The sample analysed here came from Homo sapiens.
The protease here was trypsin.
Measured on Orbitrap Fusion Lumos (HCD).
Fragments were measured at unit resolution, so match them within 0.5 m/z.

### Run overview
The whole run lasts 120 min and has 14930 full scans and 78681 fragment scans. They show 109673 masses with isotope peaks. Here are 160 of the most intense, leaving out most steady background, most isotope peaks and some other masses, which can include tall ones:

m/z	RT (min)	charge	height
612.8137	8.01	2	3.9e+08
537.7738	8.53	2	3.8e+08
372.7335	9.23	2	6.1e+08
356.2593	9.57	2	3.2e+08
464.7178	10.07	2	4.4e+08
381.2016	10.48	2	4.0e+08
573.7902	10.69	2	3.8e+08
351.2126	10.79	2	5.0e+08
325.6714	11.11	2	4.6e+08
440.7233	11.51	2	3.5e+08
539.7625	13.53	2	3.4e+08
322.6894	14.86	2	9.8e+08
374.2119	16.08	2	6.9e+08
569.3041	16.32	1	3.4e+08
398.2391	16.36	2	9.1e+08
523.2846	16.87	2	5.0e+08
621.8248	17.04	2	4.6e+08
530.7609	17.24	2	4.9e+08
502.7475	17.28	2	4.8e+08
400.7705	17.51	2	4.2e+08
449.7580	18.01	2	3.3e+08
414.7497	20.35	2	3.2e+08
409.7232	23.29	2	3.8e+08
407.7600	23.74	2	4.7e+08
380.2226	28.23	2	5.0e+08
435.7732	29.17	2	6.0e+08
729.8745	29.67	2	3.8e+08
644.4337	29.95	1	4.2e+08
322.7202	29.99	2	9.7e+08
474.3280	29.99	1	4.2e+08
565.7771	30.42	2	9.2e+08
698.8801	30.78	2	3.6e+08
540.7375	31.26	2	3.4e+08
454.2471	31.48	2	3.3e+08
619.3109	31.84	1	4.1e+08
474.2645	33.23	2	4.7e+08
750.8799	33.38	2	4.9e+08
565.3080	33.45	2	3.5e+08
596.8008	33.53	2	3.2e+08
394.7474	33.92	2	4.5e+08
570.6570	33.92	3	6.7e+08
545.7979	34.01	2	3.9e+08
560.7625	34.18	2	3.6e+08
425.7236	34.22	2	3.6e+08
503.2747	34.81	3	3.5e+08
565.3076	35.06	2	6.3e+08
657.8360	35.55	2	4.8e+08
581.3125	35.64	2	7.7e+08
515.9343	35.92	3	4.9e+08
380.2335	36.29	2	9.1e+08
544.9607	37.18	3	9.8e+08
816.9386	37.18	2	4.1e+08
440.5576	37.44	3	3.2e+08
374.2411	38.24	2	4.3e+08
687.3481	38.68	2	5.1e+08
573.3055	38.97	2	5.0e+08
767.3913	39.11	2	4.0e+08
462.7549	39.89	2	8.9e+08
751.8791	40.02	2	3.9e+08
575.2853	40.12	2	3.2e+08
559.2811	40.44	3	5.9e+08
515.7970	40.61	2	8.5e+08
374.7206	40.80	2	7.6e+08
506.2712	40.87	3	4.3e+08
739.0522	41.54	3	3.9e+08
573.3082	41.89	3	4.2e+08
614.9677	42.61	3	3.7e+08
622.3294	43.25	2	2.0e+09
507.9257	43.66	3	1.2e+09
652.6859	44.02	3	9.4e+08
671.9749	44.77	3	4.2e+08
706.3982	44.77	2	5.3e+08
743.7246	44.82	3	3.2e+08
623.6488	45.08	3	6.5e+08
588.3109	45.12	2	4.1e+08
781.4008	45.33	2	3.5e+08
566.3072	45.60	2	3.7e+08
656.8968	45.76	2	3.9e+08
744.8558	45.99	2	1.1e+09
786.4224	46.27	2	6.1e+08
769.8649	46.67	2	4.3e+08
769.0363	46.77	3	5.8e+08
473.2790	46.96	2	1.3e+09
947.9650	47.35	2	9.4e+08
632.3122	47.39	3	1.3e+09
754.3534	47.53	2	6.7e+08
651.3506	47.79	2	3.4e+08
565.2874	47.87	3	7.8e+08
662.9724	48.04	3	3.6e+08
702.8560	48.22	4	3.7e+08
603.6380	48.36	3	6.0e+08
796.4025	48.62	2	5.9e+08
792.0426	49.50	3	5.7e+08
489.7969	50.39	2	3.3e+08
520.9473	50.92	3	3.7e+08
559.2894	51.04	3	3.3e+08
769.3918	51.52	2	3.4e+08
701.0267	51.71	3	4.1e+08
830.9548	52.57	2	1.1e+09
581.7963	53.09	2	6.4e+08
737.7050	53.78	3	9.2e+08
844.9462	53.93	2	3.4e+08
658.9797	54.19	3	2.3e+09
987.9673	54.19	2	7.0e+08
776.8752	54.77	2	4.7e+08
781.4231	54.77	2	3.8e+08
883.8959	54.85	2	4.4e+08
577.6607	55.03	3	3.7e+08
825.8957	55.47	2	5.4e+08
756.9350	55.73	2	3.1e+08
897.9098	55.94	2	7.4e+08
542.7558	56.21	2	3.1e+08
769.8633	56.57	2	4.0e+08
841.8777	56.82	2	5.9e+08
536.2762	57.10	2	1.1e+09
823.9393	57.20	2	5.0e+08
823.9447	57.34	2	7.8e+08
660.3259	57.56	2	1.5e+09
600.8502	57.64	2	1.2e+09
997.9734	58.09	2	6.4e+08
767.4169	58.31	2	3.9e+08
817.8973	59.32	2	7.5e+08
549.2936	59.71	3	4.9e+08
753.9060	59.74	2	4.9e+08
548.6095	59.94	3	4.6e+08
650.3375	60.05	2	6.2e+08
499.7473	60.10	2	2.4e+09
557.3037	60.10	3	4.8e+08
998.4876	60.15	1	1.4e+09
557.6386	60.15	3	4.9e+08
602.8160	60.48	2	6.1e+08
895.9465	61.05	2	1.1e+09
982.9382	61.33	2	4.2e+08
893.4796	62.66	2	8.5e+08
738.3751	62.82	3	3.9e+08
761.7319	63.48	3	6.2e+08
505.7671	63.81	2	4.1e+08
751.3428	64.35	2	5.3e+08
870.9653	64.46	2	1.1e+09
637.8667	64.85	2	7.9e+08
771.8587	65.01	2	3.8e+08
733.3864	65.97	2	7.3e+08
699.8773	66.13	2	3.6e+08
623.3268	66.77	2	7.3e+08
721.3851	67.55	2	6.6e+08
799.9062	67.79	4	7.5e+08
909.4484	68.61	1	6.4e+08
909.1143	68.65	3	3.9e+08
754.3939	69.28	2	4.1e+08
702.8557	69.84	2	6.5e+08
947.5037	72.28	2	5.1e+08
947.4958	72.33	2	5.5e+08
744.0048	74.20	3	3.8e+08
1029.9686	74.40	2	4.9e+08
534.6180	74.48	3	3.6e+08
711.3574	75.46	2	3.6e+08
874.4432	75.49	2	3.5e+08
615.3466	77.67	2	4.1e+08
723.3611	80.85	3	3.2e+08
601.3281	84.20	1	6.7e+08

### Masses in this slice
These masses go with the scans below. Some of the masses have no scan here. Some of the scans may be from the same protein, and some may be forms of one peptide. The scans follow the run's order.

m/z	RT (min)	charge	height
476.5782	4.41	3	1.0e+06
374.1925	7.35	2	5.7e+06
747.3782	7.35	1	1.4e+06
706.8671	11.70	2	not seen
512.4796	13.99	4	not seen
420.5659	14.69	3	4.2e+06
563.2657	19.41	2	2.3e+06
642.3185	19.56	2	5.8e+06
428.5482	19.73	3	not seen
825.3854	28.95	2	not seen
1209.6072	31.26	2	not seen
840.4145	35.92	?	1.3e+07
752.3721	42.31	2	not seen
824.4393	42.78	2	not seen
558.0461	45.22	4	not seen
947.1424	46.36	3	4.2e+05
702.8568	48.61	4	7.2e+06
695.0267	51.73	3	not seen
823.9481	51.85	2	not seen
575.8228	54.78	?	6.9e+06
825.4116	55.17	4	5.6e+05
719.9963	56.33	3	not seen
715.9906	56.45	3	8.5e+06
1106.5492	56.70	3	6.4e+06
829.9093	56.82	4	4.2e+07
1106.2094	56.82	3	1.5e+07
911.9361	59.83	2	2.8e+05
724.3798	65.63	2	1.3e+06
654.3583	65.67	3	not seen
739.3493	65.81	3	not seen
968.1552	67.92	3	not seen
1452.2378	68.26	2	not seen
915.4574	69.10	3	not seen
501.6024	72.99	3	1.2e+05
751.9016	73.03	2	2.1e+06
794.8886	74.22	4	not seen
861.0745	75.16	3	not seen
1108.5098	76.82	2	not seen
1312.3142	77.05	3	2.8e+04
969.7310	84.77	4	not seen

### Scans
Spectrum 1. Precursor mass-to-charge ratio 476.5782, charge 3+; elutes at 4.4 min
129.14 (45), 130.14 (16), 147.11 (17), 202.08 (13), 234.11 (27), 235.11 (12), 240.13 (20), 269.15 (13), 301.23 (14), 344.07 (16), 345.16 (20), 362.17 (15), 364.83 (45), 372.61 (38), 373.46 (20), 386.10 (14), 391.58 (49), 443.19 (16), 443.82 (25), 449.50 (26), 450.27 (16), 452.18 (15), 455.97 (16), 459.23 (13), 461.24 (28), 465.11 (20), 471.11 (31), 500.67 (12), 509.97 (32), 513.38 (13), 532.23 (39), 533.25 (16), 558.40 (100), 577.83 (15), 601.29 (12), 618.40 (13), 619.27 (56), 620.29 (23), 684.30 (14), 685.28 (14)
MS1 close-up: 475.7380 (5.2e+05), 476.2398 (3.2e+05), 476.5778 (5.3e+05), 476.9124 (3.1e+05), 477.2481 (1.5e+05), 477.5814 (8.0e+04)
Hits:
#1 KKEFEM(ox)SGLQSK	99%
Protein: Myosin-1 (MYH1, P12882)
Fragment annotation:
147.11: y(1) +K
234.11: y(2) +S
362.17: y(3) +Q
532.23: y(5) +GL
619.27: y(6) +S
386.10: b(3) +KKE
345.16: y(3)-NH3
601.29: y(6)-H2O
240.13: b(2)-NH3
129.14: b(2)++ or y(1)-H2O
620.29: y(6) isotope

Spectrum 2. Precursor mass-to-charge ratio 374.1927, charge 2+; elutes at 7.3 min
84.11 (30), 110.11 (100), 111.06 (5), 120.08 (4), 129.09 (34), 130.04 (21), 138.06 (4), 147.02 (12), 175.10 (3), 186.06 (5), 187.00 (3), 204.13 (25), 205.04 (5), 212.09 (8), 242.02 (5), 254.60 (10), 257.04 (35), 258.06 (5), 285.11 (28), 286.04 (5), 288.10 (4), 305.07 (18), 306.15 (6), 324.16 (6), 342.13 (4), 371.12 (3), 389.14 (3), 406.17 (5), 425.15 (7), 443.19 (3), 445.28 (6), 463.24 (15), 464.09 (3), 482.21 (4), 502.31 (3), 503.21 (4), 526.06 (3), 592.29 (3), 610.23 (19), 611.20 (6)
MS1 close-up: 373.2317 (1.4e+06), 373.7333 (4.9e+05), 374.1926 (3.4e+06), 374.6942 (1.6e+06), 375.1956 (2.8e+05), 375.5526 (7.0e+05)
Hits:
#1 HFGTTGK	99%
Protein: Myosin-1 (MYH1, P12882) (or a close relative)
Fragment annotation:
147.02: y(1) +K
204.13: y(2) +G
305.07: y(3) +T
406.17: y(4) +T
463.24: y(5) +G
610.23: y(6) +F
285.11: b(2) +HF
342.13: b(3) +G
443.19: b(4) +T
129.09: y(1)-H2O
186.06: y(2)-H2O
288.10: y(3)-NH3
389.14: y(4)-NH3
445.28: y(5)-H2O
592.29: y(6)-H2O
324.16: b(3)-H2O
425.15: b(4)-H2O
257.04: a(2)
120.08: immonium F
464.09: y(5) isotope
611.20: y(6) isotope

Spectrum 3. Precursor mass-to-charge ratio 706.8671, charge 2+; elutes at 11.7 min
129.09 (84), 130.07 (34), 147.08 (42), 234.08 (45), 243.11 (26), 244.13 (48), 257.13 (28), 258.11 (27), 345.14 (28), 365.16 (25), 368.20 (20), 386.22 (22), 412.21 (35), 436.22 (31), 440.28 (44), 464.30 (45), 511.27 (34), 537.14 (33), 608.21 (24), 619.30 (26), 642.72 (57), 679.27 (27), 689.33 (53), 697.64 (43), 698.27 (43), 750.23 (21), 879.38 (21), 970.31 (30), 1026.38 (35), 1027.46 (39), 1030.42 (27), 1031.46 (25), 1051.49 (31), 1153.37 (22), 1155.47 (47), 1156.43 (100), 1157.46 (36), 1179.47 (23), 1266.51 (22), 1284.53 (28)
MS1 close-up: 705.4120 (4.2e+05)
Hits:
#1 KKEFEMSGLQSK at M+1	99%
Protein: Myosin-1 (MYH1, P12882)
Fragment annotation:
147.08: y(1) +K
234.08: y(2) +S
619.30: y(6)
750.23: y(7) +M
879.38: y(8) +E
440.28: y(8)++
1026.38: y(9) +F
1155.47: y(10) +E
642.72: y(11)++ +K
257.13: b(2) +KK
386.22: b(3) +E
129.09: y(1)-H2O
345.14: y(3)-NH3
1266.51: y(11)-NH3
368.20: b(3)-H2O
697.64: precursor-H2O++
698.27: precursor-NH3++

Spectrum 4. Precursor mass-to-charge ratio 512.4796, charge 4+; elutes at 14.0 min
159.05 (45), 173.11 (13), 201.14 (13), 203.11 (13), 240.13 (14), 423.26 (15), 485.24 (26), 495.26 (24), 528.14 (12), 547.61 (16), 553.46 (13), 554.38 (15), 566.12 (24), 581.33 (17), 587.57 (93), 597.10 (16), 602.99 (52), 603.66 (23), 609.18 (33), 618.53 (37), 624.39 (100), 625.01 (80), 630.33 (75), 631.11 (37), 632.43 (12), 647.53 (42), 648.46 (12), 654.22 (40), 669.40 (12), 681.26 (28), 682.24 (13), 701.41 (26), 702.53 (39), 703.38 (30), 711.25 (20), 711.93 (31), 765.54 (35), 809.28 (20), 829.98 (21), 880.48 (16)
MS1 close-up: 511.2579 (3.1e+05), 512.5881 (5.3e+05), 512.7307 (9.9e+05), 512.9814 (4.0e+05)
Hits:
#1 SAETEKEM(ox)ANMKEEFEK	90%
#2 SAETEKEMANM(ox)KEEFEK	5%
Protein: Myosin-1 (MYH1, P12882) (or a close relative)
Fragment annotation for the first candidate:
423.26: y(3) +FEK
681.26: y(5) +EE
809.28: y(6) +K
528.14: y(8)++ +NM
701.41: y(11)++ +EM(ox)A
765.54: y(12)++ +K
829.98: y(13)++ +E
880.48: y(14)++ +T
587.57: y(14)+++
630.33: y(15)+++ +E
654.22: y(16)+++ +A
159.05: b(2) +SA
554.38: b(10)++ or y(9)-H2O++
682.24: y(5) isotope

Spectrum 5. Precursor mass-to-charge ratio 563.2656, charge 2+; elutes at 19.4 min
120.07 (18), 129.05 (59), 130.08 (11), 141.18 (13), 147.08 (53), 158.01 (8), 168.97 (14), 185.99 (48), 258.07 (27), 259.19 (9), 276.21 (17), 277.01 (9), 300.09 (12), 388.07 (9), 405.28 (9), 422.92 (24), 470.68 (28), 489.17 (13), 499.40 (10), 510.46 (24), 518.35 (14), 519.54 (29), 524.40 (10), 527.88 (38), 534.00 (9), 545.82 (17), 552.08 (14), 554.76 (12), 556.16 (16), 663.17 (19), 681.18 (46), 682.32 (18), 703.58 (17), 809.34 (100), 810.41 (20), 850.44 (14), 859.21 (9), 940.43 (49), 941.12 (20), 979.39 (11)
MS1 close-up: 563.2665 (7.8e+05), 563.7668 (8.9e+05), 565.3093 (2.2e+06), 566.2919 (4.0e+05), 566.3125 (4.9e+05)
Against scan 4, the neutral mass is about 921.37 Da lighter. Recurring here: scan 4's y(5), y(6) and y(8)++.
Hits:
#1 ANMKEEFEK	99%
Protein: Myosin-1 (MYH1, P12882) (or a close relative)
Fragment annotation:
147.08: y(1) +K
276.21: y(2) +E
552.08: y(4) +EF
681.18: y(5) +E
809.34: y(6) +K
940.43: y(7) +M
470.68: y(7)++
527.88: y(8)++ +N
185.99: b(2) +AN
850.44: b(7)
979.39: b(8) +E
129.05: y(1)-H2O
258.07: y(2)-H2O
663.17: y(5)-H2O
168.97: b(2)-NH3
300.09: b(3)-NH3
556.16: b(5)-H2O
158.01: a(2)
405.28: y(6)++ or y(3)-H2O
120.07: immonium F
682.32: y(5) isotope
810.41: y(6) isotope

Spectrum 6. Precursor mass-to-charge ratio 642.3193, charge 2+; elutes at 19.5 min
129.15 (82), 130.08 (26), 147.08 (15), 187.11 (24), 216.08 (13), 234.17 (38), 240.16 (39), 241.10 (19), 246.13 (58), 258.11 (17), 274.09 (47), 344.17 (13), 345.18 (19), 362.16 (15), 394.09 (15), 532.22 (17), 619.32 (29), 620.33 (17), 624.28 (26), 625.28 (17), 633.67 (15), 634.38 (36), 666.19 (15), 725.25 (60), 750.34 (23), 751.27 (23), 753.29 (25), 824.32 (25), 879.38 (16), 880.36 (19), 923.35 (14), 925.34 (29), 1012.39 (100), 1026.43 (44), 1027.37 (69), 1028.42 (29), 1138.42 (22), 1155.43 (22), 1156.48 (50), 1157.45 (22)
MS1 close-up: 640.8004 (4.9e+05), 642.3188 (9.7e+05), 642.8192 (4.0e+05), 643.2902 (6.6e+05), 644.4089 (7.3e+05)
Against scan 1, the neutral mass is about 144.09 Da lighter. Recurring here: that scan's y(1), y(2), y(3), y(5) and y(6).
Hits:
#1 KEFEMSGLQSK	99%
Protein: Myosin-1 (MYH1, P12882)
Fragment annotation:
147.08: y(1) +K
234.17: y(2) +S
362.16: y(3) +Q
532.22: y(5) +GL
619.32: y(6) +S
750.34: y(7) +M
879.38: y(8) +E
1026.43: y(9) +F
1155.43: y(10) +E
258.11: b(2) +KE
129.15: y(1)-H2O
216.08: y(2)-H2O
344.17: y(3)-H2O
345.18: y(3)-NH3
1138.42: y(10)-NH3
240.16: b(2)-H2O

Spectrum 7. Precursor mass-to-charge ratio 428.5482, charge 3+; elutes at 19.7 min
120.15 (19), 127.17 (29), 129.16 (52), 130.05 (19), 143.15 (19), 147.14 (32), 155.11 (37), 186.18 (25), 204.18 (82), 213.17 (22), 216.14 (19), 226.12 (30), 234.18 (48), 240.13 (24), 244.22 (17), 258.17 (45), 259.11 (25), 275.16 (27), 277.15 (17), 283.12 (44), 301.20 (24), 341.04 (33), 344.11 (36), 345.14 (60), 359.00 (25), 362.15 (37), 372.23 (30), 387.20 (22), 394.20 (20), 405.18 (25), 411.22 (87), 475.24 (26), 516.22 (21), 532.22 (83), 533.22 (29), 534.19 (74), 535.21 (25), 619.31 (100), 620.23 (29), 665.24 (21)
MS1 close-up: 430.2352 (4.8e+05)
The same neutral mass as scan 6, at another charge and at about the same time. The peaks in common include scan 6's b(2), y(1), y(2), y(3), y(5) and y(6).
Hits:
#1 KEFEMSGLQSK	99%
Protein: Myosin-1 (MYH1, P12882)
Fragment annotation:
147.14: y(1) +K
234.18: y(2) +S
362.15: y(3) +Q
475.24: y(4) +L
532.22: y(5) +G
619.31: y(6) +S
258.17: b(2) +KE
534.19: b(4) +FE
665.24: b(5) +M
216.14: y(2)-H2O
240.13: b(2)-H2O
387.20: b(3)-H2O
516.22: b(4)-H2O
405.18: b(3) or b(7)++
120.15: immonium F
533.22: y(5) isotope
535.21: b(4) isotope
620.23: y(6) isotope

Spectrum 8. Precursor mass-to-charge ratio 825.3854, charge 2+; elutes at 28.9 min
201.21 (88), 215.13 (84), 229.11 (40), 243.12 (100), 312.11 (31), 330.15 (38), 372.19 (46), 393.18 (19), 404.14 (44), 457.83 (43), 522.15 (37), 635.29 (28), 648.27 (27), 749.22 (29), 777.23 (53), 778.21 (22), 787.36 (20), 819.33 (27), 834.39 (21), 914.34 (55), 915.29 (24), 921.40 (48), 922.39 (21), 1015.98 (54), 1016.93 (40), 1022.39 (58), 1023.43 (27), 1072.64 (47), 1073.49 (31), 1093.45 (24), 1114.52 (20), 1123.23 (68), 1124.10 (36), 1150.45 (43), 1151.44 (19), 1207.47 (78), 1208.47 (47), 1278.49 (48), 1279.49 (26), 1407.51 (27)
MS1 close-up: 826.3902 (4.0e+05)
Hits:
#1 LEEAGGATSAQIEMN(deam)K	95%
Protein: Myosin-1 (MYH1, P12882) (or a close relative)
Fragment annotation:
393.18: y(3) +MN(deam)K
522.15: y(4) +E
635.29: y(5) +I
834.39: y(7) +AQ
921.40: y(8) +S
1022.39: y(9) +T
1093.45: y(10) +A
1150.45: y(11) +G
1207.47: y(12) +G
1278.49: y(13) +A
1407.51: y(14) +E
243.12: b(2) +LE
372.19: b(3) +E
215.13: a(2)
922.39: y(8) isotope
1023.43: y(9) isotope
1151.44: y(11) isotope
1208.47: y(12) isotope
1279.49: y(13) isotope

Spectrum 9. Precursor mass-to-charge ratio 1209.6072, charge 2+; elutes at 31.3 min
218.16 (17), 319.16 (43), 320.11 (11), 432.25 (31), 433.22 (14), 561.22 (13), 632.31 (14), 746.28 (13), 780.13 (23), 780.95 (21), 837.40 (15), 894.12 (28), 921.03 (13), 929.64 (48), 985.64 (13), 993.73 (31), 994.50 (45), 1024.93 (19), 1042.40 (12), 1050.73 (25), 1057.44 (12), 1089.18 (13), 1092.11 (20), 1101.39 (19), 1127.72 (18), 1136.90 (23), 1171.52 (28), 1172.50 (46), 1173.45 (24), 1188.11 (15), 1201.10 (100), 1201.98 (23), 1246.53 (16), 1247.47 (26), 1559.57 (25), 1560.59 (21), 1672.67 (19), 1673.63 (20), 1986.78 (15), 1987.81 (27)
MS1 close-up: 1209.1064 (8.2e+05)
Hits: unassigned

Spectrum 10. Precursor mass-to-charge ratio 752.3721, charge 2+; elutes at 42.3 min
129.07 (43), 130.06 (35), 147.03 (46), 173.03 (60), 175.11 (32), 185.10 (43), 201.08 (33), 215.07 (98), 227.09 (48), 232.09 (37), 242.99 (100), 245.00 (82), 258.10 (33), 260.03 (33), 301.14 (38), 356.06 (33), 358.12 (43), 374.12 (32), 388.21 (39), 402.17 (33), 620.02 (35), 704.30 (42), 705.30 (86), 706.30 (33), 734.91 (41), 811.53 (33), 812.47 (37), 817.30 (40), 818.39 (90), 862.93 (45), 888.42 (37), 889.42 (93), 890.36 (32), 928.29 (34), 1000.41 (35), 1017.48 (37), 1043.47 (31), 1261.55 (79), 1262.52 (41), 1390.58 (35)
Hits:
#1 IEDEQALGMQ(deam)LQK	80%
#2 IEDEQ(deam)ALGMQLQK	10%
Protein: Myosin-1 (MYH1, P12882)
Fragment annotation for the first candidate:
147.03: y(1) +K
388.21: y(3) +LQ
705.30: y(6) +GMQ(deam)
818.39: y(7) +L
889.42: y(8) +A
1017.48: y(9) +Q
1261.55: y(11) +DE
1390.58: y(12) +E
242.99: b(2) +IE
358.12: b(3) +D
129.07: y(1)-H2O
215.07: a(2)
706.30: y(6) isotope
890.36: y(8) isotope
1262.52: y(11) isotope

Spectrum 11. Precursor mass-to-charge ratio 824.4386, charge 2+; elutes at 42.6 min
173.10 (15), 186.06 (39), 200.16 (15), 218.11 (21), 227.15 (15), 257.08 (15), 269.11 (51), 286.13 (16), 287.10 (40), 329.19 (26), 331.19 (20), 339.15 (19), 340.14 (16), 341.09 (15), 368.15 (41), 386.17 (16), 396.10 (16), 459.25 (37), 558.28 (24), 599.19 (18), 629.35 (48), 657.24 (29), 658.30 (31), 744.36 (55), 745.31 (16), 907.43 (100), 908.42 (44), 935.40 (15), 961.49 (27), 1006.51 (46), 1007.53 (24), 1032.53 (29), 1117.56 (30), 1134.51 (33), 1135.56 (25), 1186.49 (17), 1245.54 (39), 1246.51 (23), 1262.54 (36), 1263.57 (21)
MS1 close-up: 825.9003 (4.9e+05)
Hits:
#1 GQTVQQVYN(deam)AVGALAK	99%
Protein: Myosin-1 (MYH1, P12882) (or a close relative)
Fragment annotation:
218.11: y(2) +AK
331.19: y(3) +L
459.25: y(5) +GA
558.28: y(6) +V
629.35: y(7) +A
744.36: y(8) +N(deam)
907.43: y(9) +Y
1006.51: y(10) +V
1134.51: y(11) +Q
1262.54: y(12) +Q
186.06: b(2) +GQ
287.10: b(3) +T
386.17: b(4) +V
200.16: y(2)-H2O
1117.56: y(11)-NH3
269.11: b(3)-H2O
368.15: b(4)-H2O
745.31: y(8) isotope
908.42: y(9) isotope
1007.53: y(10) isotope
1135.56: y(11) isotope
1263.57: y(12) isotope

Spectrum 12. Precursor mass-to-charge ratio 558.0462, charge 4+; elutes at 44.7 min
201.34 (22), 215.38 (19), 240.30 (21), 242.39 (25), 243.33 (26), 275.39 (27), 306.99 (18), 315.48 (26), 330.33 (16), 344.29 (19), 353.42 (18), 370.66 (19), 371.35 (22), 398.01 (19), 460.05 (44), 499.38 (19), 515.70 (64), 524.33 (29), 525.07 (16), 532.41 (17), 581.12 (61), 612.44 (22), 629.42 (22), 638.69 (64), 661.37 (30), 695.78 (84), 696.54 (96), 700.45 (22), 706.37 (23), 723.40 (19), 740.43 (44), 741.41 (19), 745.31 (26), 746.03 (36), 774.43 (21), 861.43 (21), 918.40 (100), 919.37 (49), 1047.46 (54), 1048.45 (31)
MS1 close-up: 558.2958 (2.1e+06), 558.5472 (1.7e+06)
Hits:
#1 IKLEQQVDDLEGSLEQEKK	99%
Protein: Myosin-1 (MYH1, P12882) (or a close relative)
Fragment annotation:
275.39: y(2) +KK
532.41: y(4) +QE
661.37: y(5) +E
774.43: y(6) +L
861.43: y(7) +S
918.40: y(8) +G
460.05: y(8)++
1047.46: y(9) +E
524.33: y(9)++
581.12: y(10)++ +L
638.69: y(11)++ +D
695.78: y(12)++ +D
745.31: y(13)++ +V
706.37: y(18)+++
242.39: b(2) +IK
612.44: b(5) +LEQ
306.99: b(5)++
740.43: b(6) +Q
370.66: b(6)++
629.42: y(11)-H2O++
723.40: b(6)-NH3
741.41: b(6) isotope
919.37: y(8) isotope
1048.45: y(9) isotope

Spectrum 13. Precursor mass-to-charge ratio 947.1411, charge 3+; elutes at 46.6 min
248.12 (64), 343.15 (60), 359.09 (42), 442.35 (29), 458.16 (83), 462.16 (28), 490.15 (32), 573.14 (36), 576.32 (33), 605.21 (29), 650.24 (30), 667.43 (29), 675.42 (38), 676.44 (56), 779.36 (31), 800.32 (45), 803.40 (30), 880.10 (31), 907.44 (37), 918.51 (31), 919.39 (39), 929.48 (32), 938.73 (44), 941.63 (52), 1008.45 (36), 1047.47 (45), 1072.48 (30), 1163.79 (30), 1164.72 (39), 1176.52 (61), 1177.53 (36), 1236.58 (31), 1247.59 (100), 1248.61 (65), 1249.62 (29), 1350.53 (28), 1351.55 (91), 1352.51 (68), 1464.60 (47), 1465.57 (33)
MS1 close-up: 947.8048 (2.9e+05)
Hits:
#1 ALQEAHQ(deam)QTLDDLQAEEDKVNTLTK	85%
#2 ALQEAHQQ(deam)TLDDLQAEEDKVNTLTK	10%
Protein: Myosin-1 (MYH1, P12882) (or a close relative)
Fragment annotation for the first candidate:
248.12: y(2) +TK
462.16: y(4) +TL
576.32: y(5) +N
675.42: y(6) +V
803.40: y(7) +K
918.51: y(8) +D
1047.47: y(9) +E
1176.52: y(10) +E
1247.59: y(11) +A
1163.79: y(20)++
800.32: y(21)+++ +A
442.35: b(4)
650.24: b(6) +AH
779.36: b(7) +Q(deam)
907.44: b(8) +Q
1008.45: b(9) +T
1236.58: b(11) +LD
1351.55: b(12) +D
676.44: b(12)++
1464.60: b(13) +L
667.43: b(12)-H2O++
1177.53: y(10) isotope
1248.61: y(11) isotope
1352.51: b(12) isotope
1465.57: b(13) isotope

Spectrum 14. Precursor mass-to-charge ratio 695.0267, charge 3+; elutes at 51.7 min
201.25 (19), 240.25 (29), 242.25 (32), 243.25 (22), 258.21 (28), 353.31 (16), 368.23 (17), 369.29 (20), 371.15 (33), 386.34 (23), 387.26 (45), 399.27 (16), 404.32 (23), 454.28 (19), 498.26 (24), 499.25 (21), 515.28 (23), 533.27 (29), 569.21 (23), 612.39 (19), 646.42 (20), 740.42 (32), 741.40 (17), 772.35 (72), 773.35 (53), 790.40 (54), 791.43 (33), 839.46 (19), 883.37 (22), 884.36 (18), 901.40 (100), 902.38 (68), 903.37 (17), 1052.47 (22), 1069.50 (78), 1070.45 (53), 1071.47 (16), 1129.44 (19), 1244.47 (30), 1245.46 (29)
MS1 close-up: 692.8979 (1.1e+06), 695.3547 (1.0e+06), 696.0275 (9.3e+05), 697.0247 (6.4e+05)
Against scan 12, this peptide measures about 146.10 Da lighter. The peaks in common include scan 12's b(2), b(5), b(6) and b(6)++. Shifted by that mass: scan 12's y(9) to 901.40 (y(8) here).
Hits:
#1 IKLEQQVDDLE(-h2o)GSLEQEK	75%
#2 IKLEQQVDDLEGS(-h2o)LEQEK	10%
Protein: Myosin-1 (MYH1, P12882) (or a close relative)
Fragment annotation for the first candidate:
404.32: y(3) +QEK
533.27: y(4) +E
646.42: y(5) +L
790.40: y(7) +GS
901.40: y(8) +E(-h2o)
1129.44: y(10) +DL
1244.47: y(11) +D
242.25: b(2) +IK
612.39: b(5) +LEQ
740.42: b(6) +Q
371.15: b(6)++
839.46: b(7) +V
1069.50: b(9) +DD
515.28: y(4)-H2O
772.35: y(7)-H2O
883.37: y(8)-H2O
258.21: y(2)-H2O or y(4)-H2O++
741.40: b(6) isotope
791.43: y(7) isotope
902.38: y(8) isotope
1070.45: b(9) isotope
1245.46: y(11) isotope

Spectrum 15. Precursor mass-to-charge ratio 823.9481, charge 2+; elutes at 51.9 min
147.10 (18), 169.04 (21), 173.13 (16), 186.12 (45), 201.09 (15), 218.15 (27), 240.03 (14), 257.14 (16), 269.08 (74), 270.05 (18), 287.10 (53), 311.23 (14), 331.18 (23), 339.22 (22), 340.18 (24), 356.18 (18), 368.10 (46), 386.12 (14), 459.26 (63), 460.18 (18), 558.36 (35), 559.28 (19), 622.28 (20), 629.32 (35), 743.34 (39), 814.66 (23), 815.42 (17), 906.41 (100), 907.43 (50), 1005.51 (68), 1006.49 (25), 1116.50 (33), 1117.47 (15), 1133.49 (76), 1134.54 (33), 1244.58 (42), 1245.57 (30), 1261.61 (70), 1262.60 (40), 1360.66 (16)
Against scan 11, the neutral mass is about 0.98 Da lighter. Recurring here: that scan's b(2), b(3), b(4), y(2), y(3), y(5), y(6) and y(7).
Hits:
#1 GQTVQQVYNAVGALAK	99%
Protein: Myosin-1 (MYH1, P12882) (or a close relative)
Fragment annotation:
147.10: y(1) +K
218.15: y(2) +A
331.18: y(3) +L
459.26: y(5) +GA
558.36: y(6) +V
629.32: y(7) +A
743.34: y(8) +N
906.41: y(9) +Y
1005.51: y(10) +V
1133.49: y(11) +Q
1261.61: y(12) +Q
1360.66: y(13) +V
186.12: b(2) +GQ
287.10: b(3) +T
386.12: b(4) +V
201.09: y(2)-NH3
1244.58: y(12)-NH3
169.04: b(2)-NH3
269.08: b(3)-H2O
368.10: b(4)-H2O
814.66: precursor-H2O++
460.18: y(5) isotope
907.43: y(9) isotope
1006.49: y(10) isotope
1134.54: y(11) isotope
1262.60: y(12) isotope

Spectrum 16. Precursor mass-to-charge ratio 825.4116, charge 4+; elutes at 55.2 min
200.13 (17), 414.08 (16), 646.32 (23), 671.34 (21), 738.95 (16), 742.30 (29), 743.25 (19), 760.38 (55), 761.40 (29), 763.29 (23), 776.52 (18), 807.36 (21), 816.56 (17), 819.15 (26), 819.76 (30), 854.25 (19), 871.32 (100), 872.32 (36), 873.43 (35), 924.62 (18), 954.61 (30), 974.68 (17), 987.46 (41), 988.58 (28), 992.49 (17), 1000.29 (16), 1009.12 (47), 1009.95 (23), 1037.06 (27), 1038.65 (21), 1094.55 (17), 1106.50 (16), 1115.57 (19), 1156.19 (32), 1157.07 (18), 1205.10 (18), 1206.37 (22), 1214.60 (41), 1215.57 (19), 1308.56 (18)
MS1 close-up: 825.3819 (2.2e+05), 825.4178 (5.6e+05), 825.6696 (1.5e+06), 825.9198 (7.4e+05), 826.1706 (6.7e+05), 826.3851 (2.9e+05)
Hits:
#1 QREEQAEPD(-h2o)GTEVADKAAYLQNLNSADLLK	20%
#2 QREEQAEPDGT(-h2o)EVADKAAYLQNLNSADLLK	10%
Protein: Myosin-1 (MYH1, P12882), if the peptide is right
Fragment annotation for the first candidate:
646.32: y(6)
760.38: y(7) +N
873.43: y(8) +L
987.46: y(9) +N
1115.57: y(10) +Q
924.62: y(17)++
1038.65: y(19)++ +EV
1214.60: y(23)++
414.08: b(3) +QRE
671.34: b(5) +EQ
742.30: b(6) +A
871.32: b(7) +E
819.76: b(15)++
954.61: b(18)++ +KAA
1156.19: b(21)++ +YLQ
854.25: b(7)-NH3
1206.37: b(11)-NH3 or y(23)-NH3++
761.40: y(7) isotope
872.32: b(7) isotope
988.58: y(9) isotope

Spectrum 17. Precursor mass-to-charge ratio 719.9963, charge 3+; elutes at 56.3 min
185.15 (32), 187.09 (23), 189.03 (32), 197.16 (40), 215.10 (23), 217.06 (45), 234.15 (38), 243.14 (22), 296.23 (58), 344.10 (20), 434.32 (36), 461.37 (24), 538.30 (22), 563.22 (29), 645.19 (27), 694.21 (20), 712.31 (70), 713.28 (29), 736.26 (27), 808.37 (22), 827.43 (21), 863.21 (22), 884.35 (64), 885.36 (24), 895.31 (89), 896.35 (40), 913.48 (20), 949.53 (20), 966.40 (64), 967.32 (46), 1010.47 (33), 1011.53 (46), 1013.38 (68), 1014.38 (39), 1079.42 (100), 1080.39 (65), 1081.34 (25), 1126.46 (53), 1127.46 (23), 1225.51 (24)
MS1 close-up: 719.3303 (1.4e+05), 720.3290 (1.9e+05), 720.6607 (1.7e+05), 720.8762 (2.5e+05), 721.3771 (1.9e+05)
Hits:
#1 SEMKMEIDDLASNMETVSK	99%
Protein: Myosin-1 (MYH1, P12882)
Fragment annotation:
234.15: y(2) +SK
434.32: y(4) +TV
563.22: y(5) +E
694.21: y(6) +M
808.37: y(7) +N
895.31: y(8) +S
966.40: y(9) +A
712.31: y(13)++
217.06: b(2) +SE
736.26: b(6)
863.21: b(15)++
913.48: b(16)++ +T
189.03: a(2)
1079.42: b(9) or y(10)
896.35: y(8) isotope
967.32: y(9) isotope

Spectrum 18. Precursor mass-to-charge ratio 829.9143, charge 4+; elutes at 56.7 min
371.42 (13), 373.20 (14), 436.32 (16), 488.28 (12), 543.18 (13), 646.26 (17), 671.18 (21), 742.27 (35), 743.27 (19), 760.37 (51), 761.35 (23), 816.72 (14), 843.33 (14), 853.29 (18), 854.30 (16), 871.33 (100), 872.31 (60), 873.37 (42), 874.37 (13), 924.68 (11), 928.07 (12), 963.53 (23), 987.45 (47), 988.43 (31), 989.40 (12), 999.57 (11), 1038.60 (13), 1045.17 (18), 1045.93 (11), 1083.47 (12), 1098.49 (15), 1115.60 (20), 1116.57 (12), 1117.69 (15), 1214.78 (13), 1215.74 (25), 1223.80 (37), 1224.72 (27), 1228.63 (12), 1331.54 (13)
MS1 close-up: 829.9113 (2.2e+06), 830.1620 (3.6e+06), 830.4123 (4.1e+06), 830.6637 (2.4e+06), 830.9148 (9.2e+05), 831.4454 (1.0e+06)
Hits:
#1 QREEQAEPDGTEVADKAAYLQNLNSADLLK	98%
Protein: Myosin-1 (MYH1, P12882)
Fragment annotation:
373.20: y(3) +LLK
488.28: y(4) +D
646.26: y(6) +SA
760.37: y(7) +N
987.45: y(9) +NL
1115.60: y(10) +Q
1228.63: y(11) +L
924.68: y(17)++
1038.60: y(19)++ +EV
1117.69: y(21)++ +GT
1223.80: y(23)++ +PD
543.18: b(4)
671.18: b(5) +Q
742.27: b(6) +A
871.33: b(7) +E
436.32: b(7)++
1083.47: b(9) +PD
928.07: b(17)++
963.53: b(18)++ +A
1045.17: b(19)++ +Y
1098.49: y(10)-NH3
1214.78: y(23)-H2O++
843.33: a(7)
853.29: b(7)-H2O or b(23)+++
743.27: b(6) isotope
761.35: y(7) isotope
872.31: b(7) isotope
988.43: y(9) isotope
1116.57: y(10) isotope

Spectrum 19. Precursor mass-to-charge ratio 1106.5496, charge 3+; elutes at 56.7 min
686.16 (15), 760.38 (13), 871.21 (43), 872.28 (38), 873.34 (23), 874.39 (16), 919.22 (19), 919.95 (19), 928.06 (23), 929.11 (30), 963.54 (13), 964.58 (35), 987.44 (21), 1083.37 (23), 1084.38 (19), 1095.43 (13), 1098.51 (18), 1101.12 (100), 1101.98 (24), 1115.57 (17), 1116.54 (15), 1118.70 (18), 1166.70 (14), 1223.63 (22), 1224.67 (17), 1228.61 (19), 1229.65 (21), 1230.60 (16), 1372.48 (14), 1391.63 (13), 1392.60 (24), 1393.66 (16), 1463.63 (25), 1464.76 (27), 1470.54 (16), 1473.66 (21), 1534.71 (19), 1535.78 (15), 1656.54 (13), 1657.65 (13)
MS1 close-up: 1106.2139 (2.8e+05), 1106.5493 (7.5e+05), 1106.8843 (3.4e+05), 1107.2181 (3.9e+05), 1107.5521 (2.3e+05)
Hits:
#1 QREEQAEPDGTEVADKAAYLQNLNSADLLK at M+1	80%
Protein: Myosin-1 (MYH1, P12882), if the peptide is right
Fragment annotation:
760.38: y(7)
987.44: y(9) +NL
1115.57: y(10) +Q
1228.61: y(11) +L
1391.63: y(12) +Y
1223.63: y(23)++
871.21: b(7)
1083.37: b(9) +PD
686.16: b(12)++ +GTE
928.06: b(17)++
963.54: b(18)++ +A
1098.51: y(10)-NH3
1463.63: b(27)-H2O++
1084.38: b(9) isotope
1116.54: y(10) isotope

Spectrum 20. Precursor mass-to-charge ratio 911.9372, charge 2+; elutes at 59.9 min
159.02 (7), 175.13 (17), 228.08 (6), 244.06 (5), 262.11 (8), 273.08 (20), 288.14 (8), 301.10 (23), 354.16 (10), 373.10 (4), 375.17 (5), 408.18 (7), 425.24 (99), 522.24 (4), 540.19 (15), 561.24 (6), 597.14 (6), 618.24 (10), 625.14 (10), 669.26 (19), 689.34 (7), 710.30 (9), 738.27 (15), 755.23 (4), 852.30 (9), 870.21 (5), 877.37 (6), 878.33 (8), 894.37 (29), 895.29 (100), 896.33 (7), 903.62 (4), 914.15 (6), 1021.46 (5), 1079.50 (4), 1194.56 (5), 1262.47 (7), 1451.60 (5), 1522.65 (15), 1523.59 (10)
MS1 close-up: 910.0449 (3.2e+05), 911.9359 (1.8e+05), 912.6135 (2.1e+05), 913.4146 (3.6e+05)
Hits:
#1 HYAGTVDYNIAGWLDK	99%
Protein: Myosin-1 (MYH1, P12882) (or a close relative)
Fragment annotation:
262.11: y(2) +DK
375.17: y(3) +L
561.24: y(4) +W
618.24: y(5) +G
689.34: y(6) +A
1079.50: y(9) +YNI
540.19: y(9)++
1194.56: y(10) +D
1451.60: y(13) +GTV
1522.65: y(14) +A
301.10: b(2) +HY
1021.46: b(9)
1262.47: b(12) +IAG
244.06: y(2)-H2O
354.16: b(3)-H2O
273.08: a(2)
159.02: immonium W
1523.59: y(14) isotope

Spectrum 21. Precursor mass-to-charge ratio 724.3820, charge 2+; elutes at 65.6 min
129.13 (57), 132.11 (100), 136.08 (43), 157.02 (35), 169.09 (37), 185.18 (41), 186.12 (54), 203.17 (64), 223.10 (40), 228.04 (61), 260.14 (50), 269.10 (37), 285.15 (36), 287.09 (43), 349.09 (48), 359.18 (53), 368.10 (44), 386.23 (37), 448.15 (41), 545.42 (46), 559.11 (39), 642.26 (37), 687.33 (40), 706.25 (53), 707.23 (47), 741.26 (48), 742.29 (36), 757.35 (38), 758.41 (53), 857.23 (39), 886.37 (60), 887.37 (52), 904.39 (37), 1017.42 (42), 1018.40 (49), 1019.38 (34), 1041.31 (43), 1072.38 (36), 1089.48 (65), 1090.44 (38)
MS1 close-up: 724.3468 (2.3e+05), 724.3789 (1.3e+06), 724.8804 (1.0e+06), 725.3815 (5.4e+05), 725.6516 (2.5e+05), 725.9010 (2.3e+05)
Compared with scan 15, the neutral mass is about 199.13 Da lighter. Recurring here: that scan's b(2), b(3) and b(4). Shifted by that mass: that scan's y(3) to 132.11 (y(1) here), y(5) to 260.14 (y(3) here), y(6) to 359.18 (y(4) here).
Hits:
#1 GQTVQQVYNAVGAL	99%
Protein: Myosin-1 (MYH1, P12882) (or a close relative)
Fragment annotation:
132.11: y(1) +L
203.17: y(2) +A
260.14: y(3) +G
359.18: y(4) +V
186.12: b(2) +GQ
287.09: b(3) +T
386.23: b(4) +V
642.26: b(6) +QQ
741.26: b(7) +V
904.39: b(8) +Y
1018.40: b(9) +N
1089.48: b(10) +A
185.18: y(2)-H2O
169.09: b(2)-NH3
269.10: b(3)-H2O
368.10: b(4)-H2O
136.08: immonium Y
1019.38: b(9) isotope
1090.44: b(10) isotope

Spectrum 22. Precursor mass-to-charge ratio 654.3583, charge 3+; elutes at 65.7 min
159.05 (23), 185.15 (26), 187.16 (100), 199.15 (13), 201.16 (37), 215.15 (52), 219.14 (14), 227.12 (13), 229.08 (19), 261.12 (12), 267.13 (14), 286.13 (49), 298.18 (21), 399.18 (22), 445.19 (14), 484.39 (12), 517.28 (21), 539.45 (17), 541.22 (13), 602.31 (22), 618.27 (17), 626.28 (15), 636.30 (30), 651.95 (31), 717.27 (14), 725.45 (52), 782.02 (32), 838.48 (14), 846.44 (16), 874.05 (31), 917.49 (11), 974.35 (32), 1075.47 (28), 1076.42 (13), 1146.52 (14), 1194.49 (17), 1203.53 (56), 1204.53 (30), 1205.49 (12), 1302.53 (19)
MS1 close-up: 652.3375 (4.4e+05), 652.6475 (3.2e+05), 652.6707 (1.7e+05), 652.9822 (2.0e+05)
Hits:
#1 TLALLFVGATGAEAEAGGGKK	99%
Protein: Myosin-1 (MYH1, P12882)
Fragment annotation:
517.28: y(6)
717.27: y(8) +AE
846.44: y(9) +E
917.49: y(10) +A
974.35: y(11) +G
1075.47: y(12) +T
1146.52: y(13) +A
1203.53: y(14) +G
602.31: y(14)++
1302.53: y(15) +V
651.95: y(15)++
725.45: y(16)++ +F
782.02: y(17)++ +L
838.48: y(18)++ +L
874.05: y(19)++ +A
215.15: b(2) +TL
286.13: b(3) +A
399.18: b(4) +L
187.16: a(2)
1076.42: y(12) isotope
1204.53: y(14) isotope

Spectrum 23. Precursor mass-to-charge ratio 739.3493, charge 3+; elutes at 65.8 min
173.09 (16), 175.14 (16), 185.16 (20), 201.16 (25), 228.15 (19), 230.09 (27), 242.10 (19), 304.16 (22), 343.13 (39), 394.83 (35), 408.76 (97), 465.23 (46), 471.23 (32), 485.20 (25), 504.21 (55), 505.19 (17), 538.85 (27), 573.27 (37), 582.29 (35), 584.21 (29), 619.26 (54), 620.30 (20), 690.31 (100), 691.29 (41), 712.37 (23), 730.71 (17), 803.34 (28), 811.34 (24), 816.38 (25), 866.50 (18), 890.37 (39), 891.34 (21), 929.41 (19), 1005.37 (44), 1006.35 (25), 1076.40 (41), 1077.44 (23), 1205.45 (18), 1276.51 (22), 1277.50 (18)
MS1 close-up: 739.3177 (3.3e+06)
Hits:
#1 NDLQLQVQAEADSLADAEER at M+1	45%
#2 NDLQLQVQ(deam)AEADSLADAEER	40%
Protein: Myosin-1 (MYH1, P12882)
Fragment annotation for the first candidate:
175.14: y(1) +R
304.16: y(2) +E
504.21: y(4) +AE
619.26: y(5) +D
690.31: y(6) +A
803.34: y(7) +L
890.37: y(8) +S
1005.37: y(9) +D
1076.40: y(10) +A
538.85: y(10)++
1205.45: y(11) +E
1276.51: y(12) +A
816.38: y(15)++ +QVQ
230.09: b(2) +ND
343.13: b(3) +L
471.23: b(4) +Q
584.21: b(5) +L
712.37: b(6) +Q
811.34: b(7) +V
505.19: y(4) isotope
620.30: y(5) isotope
691.29: y(6) isotope
891.34: y(8) isotope
1006.35: y(9) isotope
1077.44: y(10) isotope
1277.50: y(12) isotope

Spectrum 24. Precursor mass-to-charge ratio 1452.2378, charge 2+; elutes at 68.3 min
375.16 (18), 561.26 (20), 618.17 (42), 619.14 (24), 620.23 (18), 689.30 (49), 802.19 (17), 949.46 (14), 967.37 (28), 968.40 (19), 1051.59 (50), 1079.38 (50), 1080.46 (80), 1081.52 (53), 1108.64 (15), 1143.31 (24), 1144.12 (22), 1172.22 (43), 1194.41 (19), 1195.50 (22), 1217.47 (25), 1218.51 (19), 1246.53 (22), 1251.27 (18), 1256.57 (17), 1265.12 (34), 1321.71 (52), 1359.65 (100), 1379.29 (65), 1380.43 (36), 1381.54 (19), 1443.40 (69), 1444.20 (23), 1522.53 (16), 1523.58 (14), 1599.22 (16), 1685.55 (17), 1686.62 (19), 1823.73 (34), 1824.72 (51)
Compared with scan 20, this peptide measures about 1080.60 Da heavier. Recurring here: scan 20's y(3), y(4), y(5) and y(6).
Hits:
#1 GKPEAHFSLIHYAGTVDYN(deam)IAGWLDK	85%
Protein: Myosin-1 (MYH1, P12882)
Fragment annotation:
375.16: y(3) +LDK
561.26: y(4) +W
618.17: y(5) +G
689.30: y(6) +A
802.19: y(7) +I
1195.50: y(10) +DYN(deam)
1686.62: y(15)
1823.73: y(16) +H
1246.53: y(22)++
1359.65: y(24)++ +PE
967.37: b(9)
1217.47: b(11) +IH
1051.59: b(19)++
1172.22: b(22)++ +IAG
1265.12: b(23)++ +W
1321.71: b(24)++ +L
1379.29: b(25)++ +D
949.46: b(9)-H2O
1080.46: y(9) or b(10)
1443.40: precursor-H2O++
968.40: b(9) isotope
1218.51: b(11) isotope

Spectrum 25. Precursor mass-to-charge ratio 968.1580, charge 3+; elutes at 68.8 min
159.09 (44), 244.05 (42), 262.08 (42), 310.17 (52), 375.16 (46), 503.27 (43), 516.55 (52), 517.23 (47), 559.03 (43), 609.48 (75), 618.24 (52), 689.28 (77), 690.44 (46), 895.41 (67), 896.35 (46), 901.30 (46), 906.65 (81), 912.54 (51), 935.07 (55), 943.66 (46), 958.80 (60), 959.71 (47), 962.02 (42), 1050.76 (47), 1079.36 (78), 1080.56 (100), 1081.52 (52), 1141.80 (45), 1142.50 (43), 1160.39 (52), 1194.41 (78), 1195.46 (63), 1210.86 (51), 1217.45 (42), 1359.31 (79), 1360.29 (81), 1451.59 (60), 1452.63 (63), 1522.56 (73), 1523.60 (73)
Compared with scan 24, this peptide measures about 1.01 Da lighter. Shared peaks include that scan's b(11), y(3), y(5), y(6) and y(24)++.
Hits:
#1 GKPEAHFSLIHYAGTVDYNIAGWLDK	99%
Protein: Myosin-1 (MYH1, P12882)
Fragment annotation:
262.08: y(2) +DK
375.16: y(3) +L
618.24: y(5) +GW
689.28: y(6) +A
1079.36: y(9) +YNI
1194.41: y(10) +D
1522.56: y(14)
1141.80: y(20)++
1210.86: y(21)++ +H
1359.31: y(24)++ +PEA
906.65: y(24)+++
1080.56: b(10)
1217.45: b(11) +H
609.48: b(11)++
912.54: b(17)++
1050.76: b(19)++ +YN
1451.59: y(13) or b(13)
962.02: precursor-H2O+++
159.09: immonium W
1081.52: b(10) isotope
1195.46: y(10) isotope
1523.60: y(14) isotope

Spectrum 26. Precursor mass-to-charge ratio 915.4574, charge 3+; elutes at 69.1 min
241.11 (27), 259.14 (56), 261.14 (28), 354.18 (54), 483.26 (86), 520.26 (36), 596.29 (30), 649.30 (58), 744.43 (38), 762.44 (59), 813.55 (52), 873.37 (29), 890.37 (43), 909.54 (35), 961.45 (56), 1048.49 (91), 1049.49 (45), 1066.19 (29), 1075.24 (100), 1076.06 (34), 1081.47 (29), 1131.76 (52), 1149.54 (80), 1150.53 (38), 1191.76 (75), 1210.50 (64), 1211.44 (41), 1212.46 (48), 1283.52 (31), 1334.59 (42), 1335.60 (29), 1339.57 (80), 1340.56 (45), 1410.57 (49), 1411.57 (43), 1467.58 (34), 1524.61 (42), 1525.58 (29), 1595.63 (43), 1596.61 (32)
Hits:
#1 E(-h2o)LEEISERLEEAGGATSAQIEMNKK	25%
#2 ELE(-h2o)EISERLEEAGGATSAQIEMNKK	25%
#3 ELEE(-h2o)ISERLEEAGGATSAQIEMNKK	20%
#4 ELEEISE(-h2o)RLEEAGGATSAQIEMNKK	5%
Protein: Myosin-1 (MYH1, P12882) (or a close relative), if the peptide is right
Fragment annotation for the first candidate:
520.26: y(4)
261.14: y(4)++
649.30: y(5) +E
762.44: y(6) +I
890.37: y(7) +Q
961.45: y(8) +A
1048.49: y(9) +S
1149.54: y(10) +T
1334.59: y(13) +GGA
1075.24: y(20)++
1131.76: y(21)++ +I
354.18: b(3) +E(-h2o)LE
483.26: b(4) +E
596.29: b(5) +I
1081.47: b(9)
1210.50: b(10) +E
1339.57: b(11) +E
1410.57: b(12) +A
1467.58: b(13) +G
1524.61: b(14) +G
1595.63: b(15) +A
873.37: y(7)-NH3
1066.19: y(20)-H2O++
909.54: precursor-H2O+++
1049.49: y(9) isotope
1150.53: y(10) isotope
1211.44: b(10) isotope
1335.60: y(13) isotope
1340.56: b(11) isotope
1411.57: b(12) isotope
1525.58: b(14) isotope
1596.61: b(15) isotope

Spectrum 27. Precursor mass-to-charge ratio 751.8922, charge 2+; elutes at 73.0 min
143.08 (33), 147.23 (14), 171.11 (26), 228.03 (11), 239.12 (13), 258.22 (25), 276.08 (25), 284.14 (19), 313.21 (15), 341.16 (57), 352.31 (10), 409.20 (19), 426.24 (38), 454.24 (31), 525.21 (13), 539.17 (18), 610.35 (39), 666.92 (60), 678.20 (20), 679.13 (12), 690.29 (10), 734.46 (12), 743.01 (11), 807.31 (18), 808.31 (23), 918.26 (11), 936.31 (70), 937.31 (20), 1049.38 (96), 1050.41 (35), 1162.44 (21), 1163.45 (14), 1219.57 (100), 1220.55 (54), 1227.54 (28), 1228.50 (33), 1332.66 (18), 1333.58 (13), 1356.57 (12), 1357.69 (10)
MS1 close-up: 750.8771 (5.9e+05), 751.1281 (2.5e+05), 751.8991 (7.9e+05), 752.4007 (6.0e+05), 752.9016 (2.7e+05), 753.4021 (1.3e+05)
Hits:
#1 GLLGLLEEMRDEK	90%
Protein: Myosin-1 (MYH1, P12882) (or a close relative)
Fragment annotation:
147.23: y(1) +K
276.08: y(2) +E
678.20: y(5) +MRD
807.31: y(6) +E
936.31: y(7) +E
1049.38: y(8) +L
525.21: y(8)++
1162.44: y(9) +L
1219.57: y(10) +G
610.35: y(10)++
1332.66: y(11) +L
666.92: y(11)++
171.11: b(2) +GL
284.14: b(3) +L
341.16: b(4) +G
454.24: b(5) +L
1227.54: b(11)
1356.57: b(12) +E
918.26: y(7)-H2O
143.08: a(2)
313.21: a(4)
426.24: a(5)
743.01: precursor-H2O++
679.13: y(5) isotope
937.31: y(7) isotope
1050.41: y(8) isotope
1163.45: y(9) isotope
1220.55: y(10) isotope
1333.58: y(11) isotope
1357.69: b(12) isotope

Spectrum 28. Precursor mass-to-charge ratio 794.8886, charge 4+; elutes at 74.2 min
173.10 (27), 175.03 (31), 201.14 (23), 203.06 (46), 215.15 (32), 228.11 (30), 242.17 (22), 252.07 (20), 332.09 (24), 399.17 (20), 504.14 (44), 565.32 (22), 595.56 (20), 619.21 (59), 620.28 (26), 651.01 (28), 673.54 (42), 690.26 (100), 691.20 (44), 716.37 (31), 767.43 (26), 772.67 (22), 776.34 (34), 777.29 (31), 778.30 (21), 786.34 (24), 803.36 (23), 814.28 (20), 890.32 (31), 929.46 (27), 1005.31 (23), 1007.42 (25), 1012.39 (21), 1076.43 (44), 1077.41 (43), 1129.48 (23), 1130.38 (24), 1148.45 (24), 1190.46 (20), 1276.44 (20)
Hits:
#1 MVTLMQEKNDLQLQVQAEADSLADAEER at M+1	90%
Protein: Myosin-1 (MYH1, P12882)
Fragment annotation:
175.03: y(1) +R
504.14: y(4) +AEE
619.21: y(5) +D
690.26: y(6) +A
803.36: y(7) +L
890.32: y(8) +S
1005.31: y(9) +D
1076.43: y(10) +A
1276.44: y(12) +AE
332.09: b(3) +MVT
1190.46: b(10)
716.37: b(12)++ +LQ
786.34: y(7)-NH3
203.06: a(2)
620.28: y(5) isotope
691.20: y(6) isotope

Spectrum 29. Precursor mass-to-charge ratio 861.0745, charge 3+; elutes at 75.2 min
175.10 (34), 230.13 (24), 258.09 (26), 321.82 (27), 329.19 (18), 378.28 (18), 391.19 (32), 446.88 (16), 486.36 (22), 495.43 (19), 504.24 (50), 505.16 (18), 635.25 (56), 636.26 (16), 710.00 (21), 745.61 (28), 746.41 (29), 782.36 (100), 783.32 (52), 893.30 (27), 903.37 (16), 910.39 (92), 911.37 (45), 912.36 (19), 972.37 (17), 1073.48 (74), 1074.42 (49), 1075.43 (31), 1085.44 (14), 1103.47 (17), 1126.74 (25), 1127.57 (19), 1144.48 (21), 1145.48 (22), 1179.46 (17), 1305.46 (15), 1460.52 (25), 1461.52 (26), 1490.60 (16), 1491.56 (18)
Hits:
#1 QEAPPHIFSISDN(deam)AYQFMLTDR	40%
#2 QEAPPHIFSISDNAYQFMLTDR at M+1	40%
#3 QEAPPHIFSISDNAYQ(deam)FMLTDR	15%
Protein: Myosin-1 (MYH1, P12882) (or a close relative)
Fragment annotation for the first candidate:
175.10: y(1) +R
391.19: y(3) +TD
504.24: y(4) +L
635.25: y(5) +M
782.36: y(6) +F
910.39: y(7) +Q
1073.48: y(8) +Y
1144.48: y(9) +A
1461.52: y(12) +SDN(deam)
258.09: b(2) +QE
329.19: b(3) +A
893.30: y(7)-NH3
321.82: b(6)-H2O++
378.28: b(7)-H2O++
903.37: b(8)-NH3
1103.47: b(10)-NH3
1490.60: b(14)-H2O
230.13: a(2)
636.26: y(5) isotope
783.32: y(6) isotope
911.37: y(7) isotope
1074.42: y(8) isotope

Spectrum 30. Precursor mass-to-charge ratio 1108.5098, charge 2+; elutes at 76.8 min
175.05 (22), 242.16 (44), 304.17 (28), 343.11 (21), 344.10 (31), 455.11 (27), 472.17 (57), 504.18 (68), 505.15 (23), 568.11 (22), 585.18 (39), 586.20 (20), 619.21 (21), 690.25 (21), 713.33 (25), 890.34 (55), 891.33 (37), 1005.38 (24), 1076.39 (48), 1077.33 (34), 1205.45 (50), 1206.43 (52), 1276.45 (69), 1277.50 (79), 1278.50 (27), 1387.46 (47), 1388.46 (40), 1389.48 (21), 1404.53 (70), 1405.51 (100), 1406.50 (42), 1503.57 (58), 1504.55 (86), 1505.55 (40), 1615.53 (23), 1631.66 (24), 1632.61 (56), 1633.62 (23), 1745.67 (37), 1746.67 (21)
Hits:
#1 NDLQ(deam)LQVQAEADSLADAEER	50%
#2 N(deam)DLQLQVQAEADSLADAEER	35%
Protein: Myosin-1 (MYH1, P12882)
Fragment annotation for the first candidate:
175.05: y(1) +R
304.17: y(2) +E
504.18: y(4) +AE
619.21: y(5) +D
690.25: y(6) +A
890.34: y(8) +SL
1005.38: y(9) +D
1076.39: y(10) +A
1205.45: y(11) +E
1276.45: y(12) +A
1404.53: y(13) +Q
1503.57: y(14) +V
1631.66: y(15) +Q
343.11: b(3) +NDL
472.17: b(4) +Q(deam)
585.18: b(5) +L
713.33: b(6) +Q
455.11: b(4)-NH3
568.11: b(5)-NH3
505.15: y(4) isotope
586.20: b(5) isotope
891.33: y(8) isotope
1077.33: y(10) isotope

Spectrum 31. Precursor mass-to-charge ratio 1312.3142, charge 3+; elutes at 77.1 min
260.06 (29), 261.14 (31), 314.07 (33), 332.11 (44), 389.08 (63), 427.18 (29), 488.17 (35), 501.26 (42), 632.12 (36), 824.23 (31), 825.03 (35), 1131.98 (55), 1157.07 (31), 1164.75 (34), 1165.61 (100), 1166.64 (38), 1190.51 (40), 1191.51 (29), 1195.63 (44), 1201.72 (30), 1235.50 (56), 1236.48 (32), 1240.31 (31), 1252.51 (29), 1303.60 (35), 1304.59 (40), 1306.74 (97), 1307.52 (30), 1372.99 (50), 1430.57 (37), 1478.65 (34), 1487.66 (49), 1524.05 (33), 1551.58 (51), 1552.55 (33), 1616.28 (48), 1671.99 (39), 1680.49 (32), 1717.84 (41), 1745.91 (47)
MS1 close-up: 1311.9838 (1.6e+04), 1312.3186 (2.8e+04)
Hits:
#1 MVTLMQEKNDLQLQVQAEADSLADAEERC(cam)DQ(deam)LIK at M+1	55%
#2 MVTLMQEKN(deam)DLQLQVQAEADSLADAEERC(cam)DQLIK at M+1	20%
#3 MVTLMQEKNDLQLQVQAEADSLADAEERC(cam)DQLIK at M+2	5%
Protein: Myosin-1 (MYH1, P12882), if the peptide is right
Fragment annotation for the first candidate:
260.06: y(2) +IK
825.03: y(14)++
1131.98: y(20)++
1195.63: y(21)++ +Q
1252.51: y(22)++ +L
1372.99: y(24)++ +LQ
1430.57: y(25)++ +D
1487.66: y(26)++ +N
1551.58: y(27)++ +K
1201.72: y(31)+++
1235.50: y(32)+++ +T
332.11: b(3) +MVT
1190.51: b(10)
1303.60: b(11) +L
427.18: b(4)-H2O

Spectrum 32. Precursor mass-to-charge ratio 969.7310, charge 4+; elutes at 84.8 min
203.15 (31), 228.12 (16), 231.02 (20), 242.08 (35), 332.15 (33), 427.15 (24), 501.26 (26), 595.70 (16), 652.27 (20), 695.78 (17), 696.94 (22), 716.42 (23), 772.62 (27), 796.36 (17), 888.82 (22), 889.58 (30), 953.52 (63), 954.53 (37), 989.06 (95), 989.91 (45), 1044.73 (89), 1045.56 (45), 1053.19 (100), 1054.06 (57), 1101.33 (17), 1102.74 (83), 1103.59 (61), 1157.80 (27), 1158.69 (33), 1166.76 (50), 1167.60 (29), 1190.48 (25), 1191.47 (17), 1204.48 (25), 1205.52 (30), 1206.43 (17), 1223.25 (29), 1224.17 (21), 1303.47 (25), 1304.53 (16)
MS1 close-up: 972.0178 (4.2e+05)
Hits:
#1 MVTLMQEKNDLQLQVQAEADSLADAEERCDQLIK	99%
Protein: Myosin-1 (MYH1, P12882)
Fragment annotation:
501.26: y(4)
1204.48: y(10)
695.78: y(12)++ +AD
796.36: y(14)++ +SL
888.82: y(16)++ +AD
953.52: y(17)++ +E
989.06: y(18)++ +A
1053.19: y(19)++ +Q
1102.74: y(20)++ +V
1166.76: y(21)++ +Q
1223.25: y(22)++ +L
231.02: b(2) +MV
332.15: b(3) +T
1190.48: b(10)
595.70: b(10)++
1303.47: b(11) +L
652.27: b(11)++
716.42: b(12)++ +Q
242.08: y(2)-H2O
427.15: b(4)-H2O
203.15: a(2)
1191.47: b(10) isotope
1304.53: b(11) isotope

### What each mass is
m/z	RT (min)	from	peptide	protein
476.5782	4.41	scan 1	KKEFEM(ox)SGLQSK	MYH1
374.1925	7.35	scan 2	HFGTTGK	MYH1 (or a close relative)
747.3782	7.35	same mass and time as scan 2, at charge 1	HFGTTGK	MYH1 (or a close relative)
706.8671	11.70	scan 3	KKEFEMSGLQSK at M+1	MYH1
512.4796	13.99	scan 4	SAETEKEM(ox)ANMKEEFEK (site uncertain)	MYH1 (or a close relative)
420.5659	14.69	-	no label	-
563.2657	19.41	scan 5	ANMKEEFEK	MYH1 (or a close relative)
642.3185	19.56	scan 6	KEFEMSGLQSK	MYH1
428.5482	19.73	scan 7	KEFEMSGLQSK	MYH1
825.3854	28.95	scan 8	LEEAGGATSAQIEMN(deam)K	MYH1 (or a close relative)
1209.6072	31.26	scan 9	no label	-
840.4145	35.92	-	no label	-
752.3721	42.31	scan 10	IEDEQALGMQ(deam)LQK (site uncertain)	MYH1
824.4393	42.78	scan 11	GQTVQQVYN(deam)AVGALAK	MYH1 (or a close relative)
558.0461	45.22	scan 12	IKLEQQVDDLEGSLEQEKK	MYH1 (or a close relative)
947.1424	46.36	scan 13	ALQEAHQ(deam)QTLDDLQAEEDKVNTLTK (site uncertain)	MYH1 (or a close relative)
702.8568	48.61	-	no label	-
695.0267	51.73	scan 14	IKLEQQVDDLE(-h2o)GSLEQEK (site uncertain)	MYH1 (or a close relative)
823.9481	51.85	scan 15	GQTVQQVYNAVGALAK	MYH1 (or a close relative)
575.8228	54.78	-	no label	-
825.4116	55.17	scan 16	QREEQAEPD(-h2o)GTEVADKAAYLQNLNSADLLK (only a guess)	MYH1, if the peptide is right
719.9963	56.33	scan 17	SEMKMEIDDLASNMETVSK	MYH1
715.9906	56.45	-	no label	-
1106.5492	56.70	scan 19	QREEQAEPDGTEVADKAAYLQNLNSADLLK at M+1 (uncertain)	MYH1, if the peptide is right
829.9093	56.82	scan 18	QREEQAEPDGTEVADKAAYLQNLNSADLLK	MYH1
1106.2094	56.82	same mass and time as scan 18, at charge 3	QREEQAEPDGTEVADKAAYLQNLNSADLLK	MYH1
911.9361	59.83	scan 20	HYAGTVDYNIAGWLDK	MYH1 (or a close relative)
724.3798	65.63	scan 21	GQTVQQVYNAVGAL	MYH1 (or a close relative)
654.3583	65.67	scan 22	TLALLFVGATGAEAEAGGGKK	MYH1
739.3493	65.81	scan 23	NDLQLQVQAEADSLADAEER at M+1 (uncertain)	MYH1
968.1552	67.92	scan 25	GKPEAHFSLIHYAGTVDYNIAGWLDK	MYH1
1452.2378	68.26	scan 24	GKPEAHFSLIHYAGTVDYN(deam)IAGWLDK	MYH1
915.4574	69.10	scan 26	E(-h2o)LEEISERLEEAGGATSAQIEMNKK (only a guess)	MYH1 (or a close relative), if the peptide is right
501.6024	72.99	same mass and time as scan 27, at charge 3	GLLGLLEEMRDEK	MYH1 (or a close relative)
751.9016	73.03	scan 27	GLLGLLEEMRDEK	MYH1 (or a close relative)
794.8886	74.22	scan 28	MVTLMQEKNDLQLQVQAEADSLADAEER at M+1	MYH1
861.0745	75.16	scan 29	QEAPPHIFSISDN(deam)AYQFMLTDR (modification uncertain)	MYH1 (or a close relative)
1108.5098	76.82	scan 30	NDLQ(deam)LQVQAEADSLADAEER (site uncertain)	MYH1
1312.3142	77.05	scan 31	MVTLMQEKNDLQLQVQAEADSLADAEERC(cam)DQ(deam)LIK at M+1 (uncertain)	MYH1, if the peptide is right
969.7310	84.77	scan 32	MVTLMQEKNDLQLQVQAEADSLADAEERCDQLIK	MYH1

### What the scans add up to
- Scans 1, 2, 3, 4, 5, 6, 7, 8, 10, 11, 12, 13, 14, 15, 17, 18, 20, 21, 22, 23, 24, 25, 27, 28, 29, 30 and 32: 22 peptides of Myosin-1 (MYH1, P12882). These scans cover residues 149-170, 254-260, 371-400, 417-432, 574-599, 619-639, 772-784, 846-862, 881-914, 1002-1026, 1029-1047, 1086-1110, 1154-1169 and 1226-1244 of its 1939 residues. 12 of the peptides could also come from a close relative. Scans 16, 19, 26 and 31 may belong here too.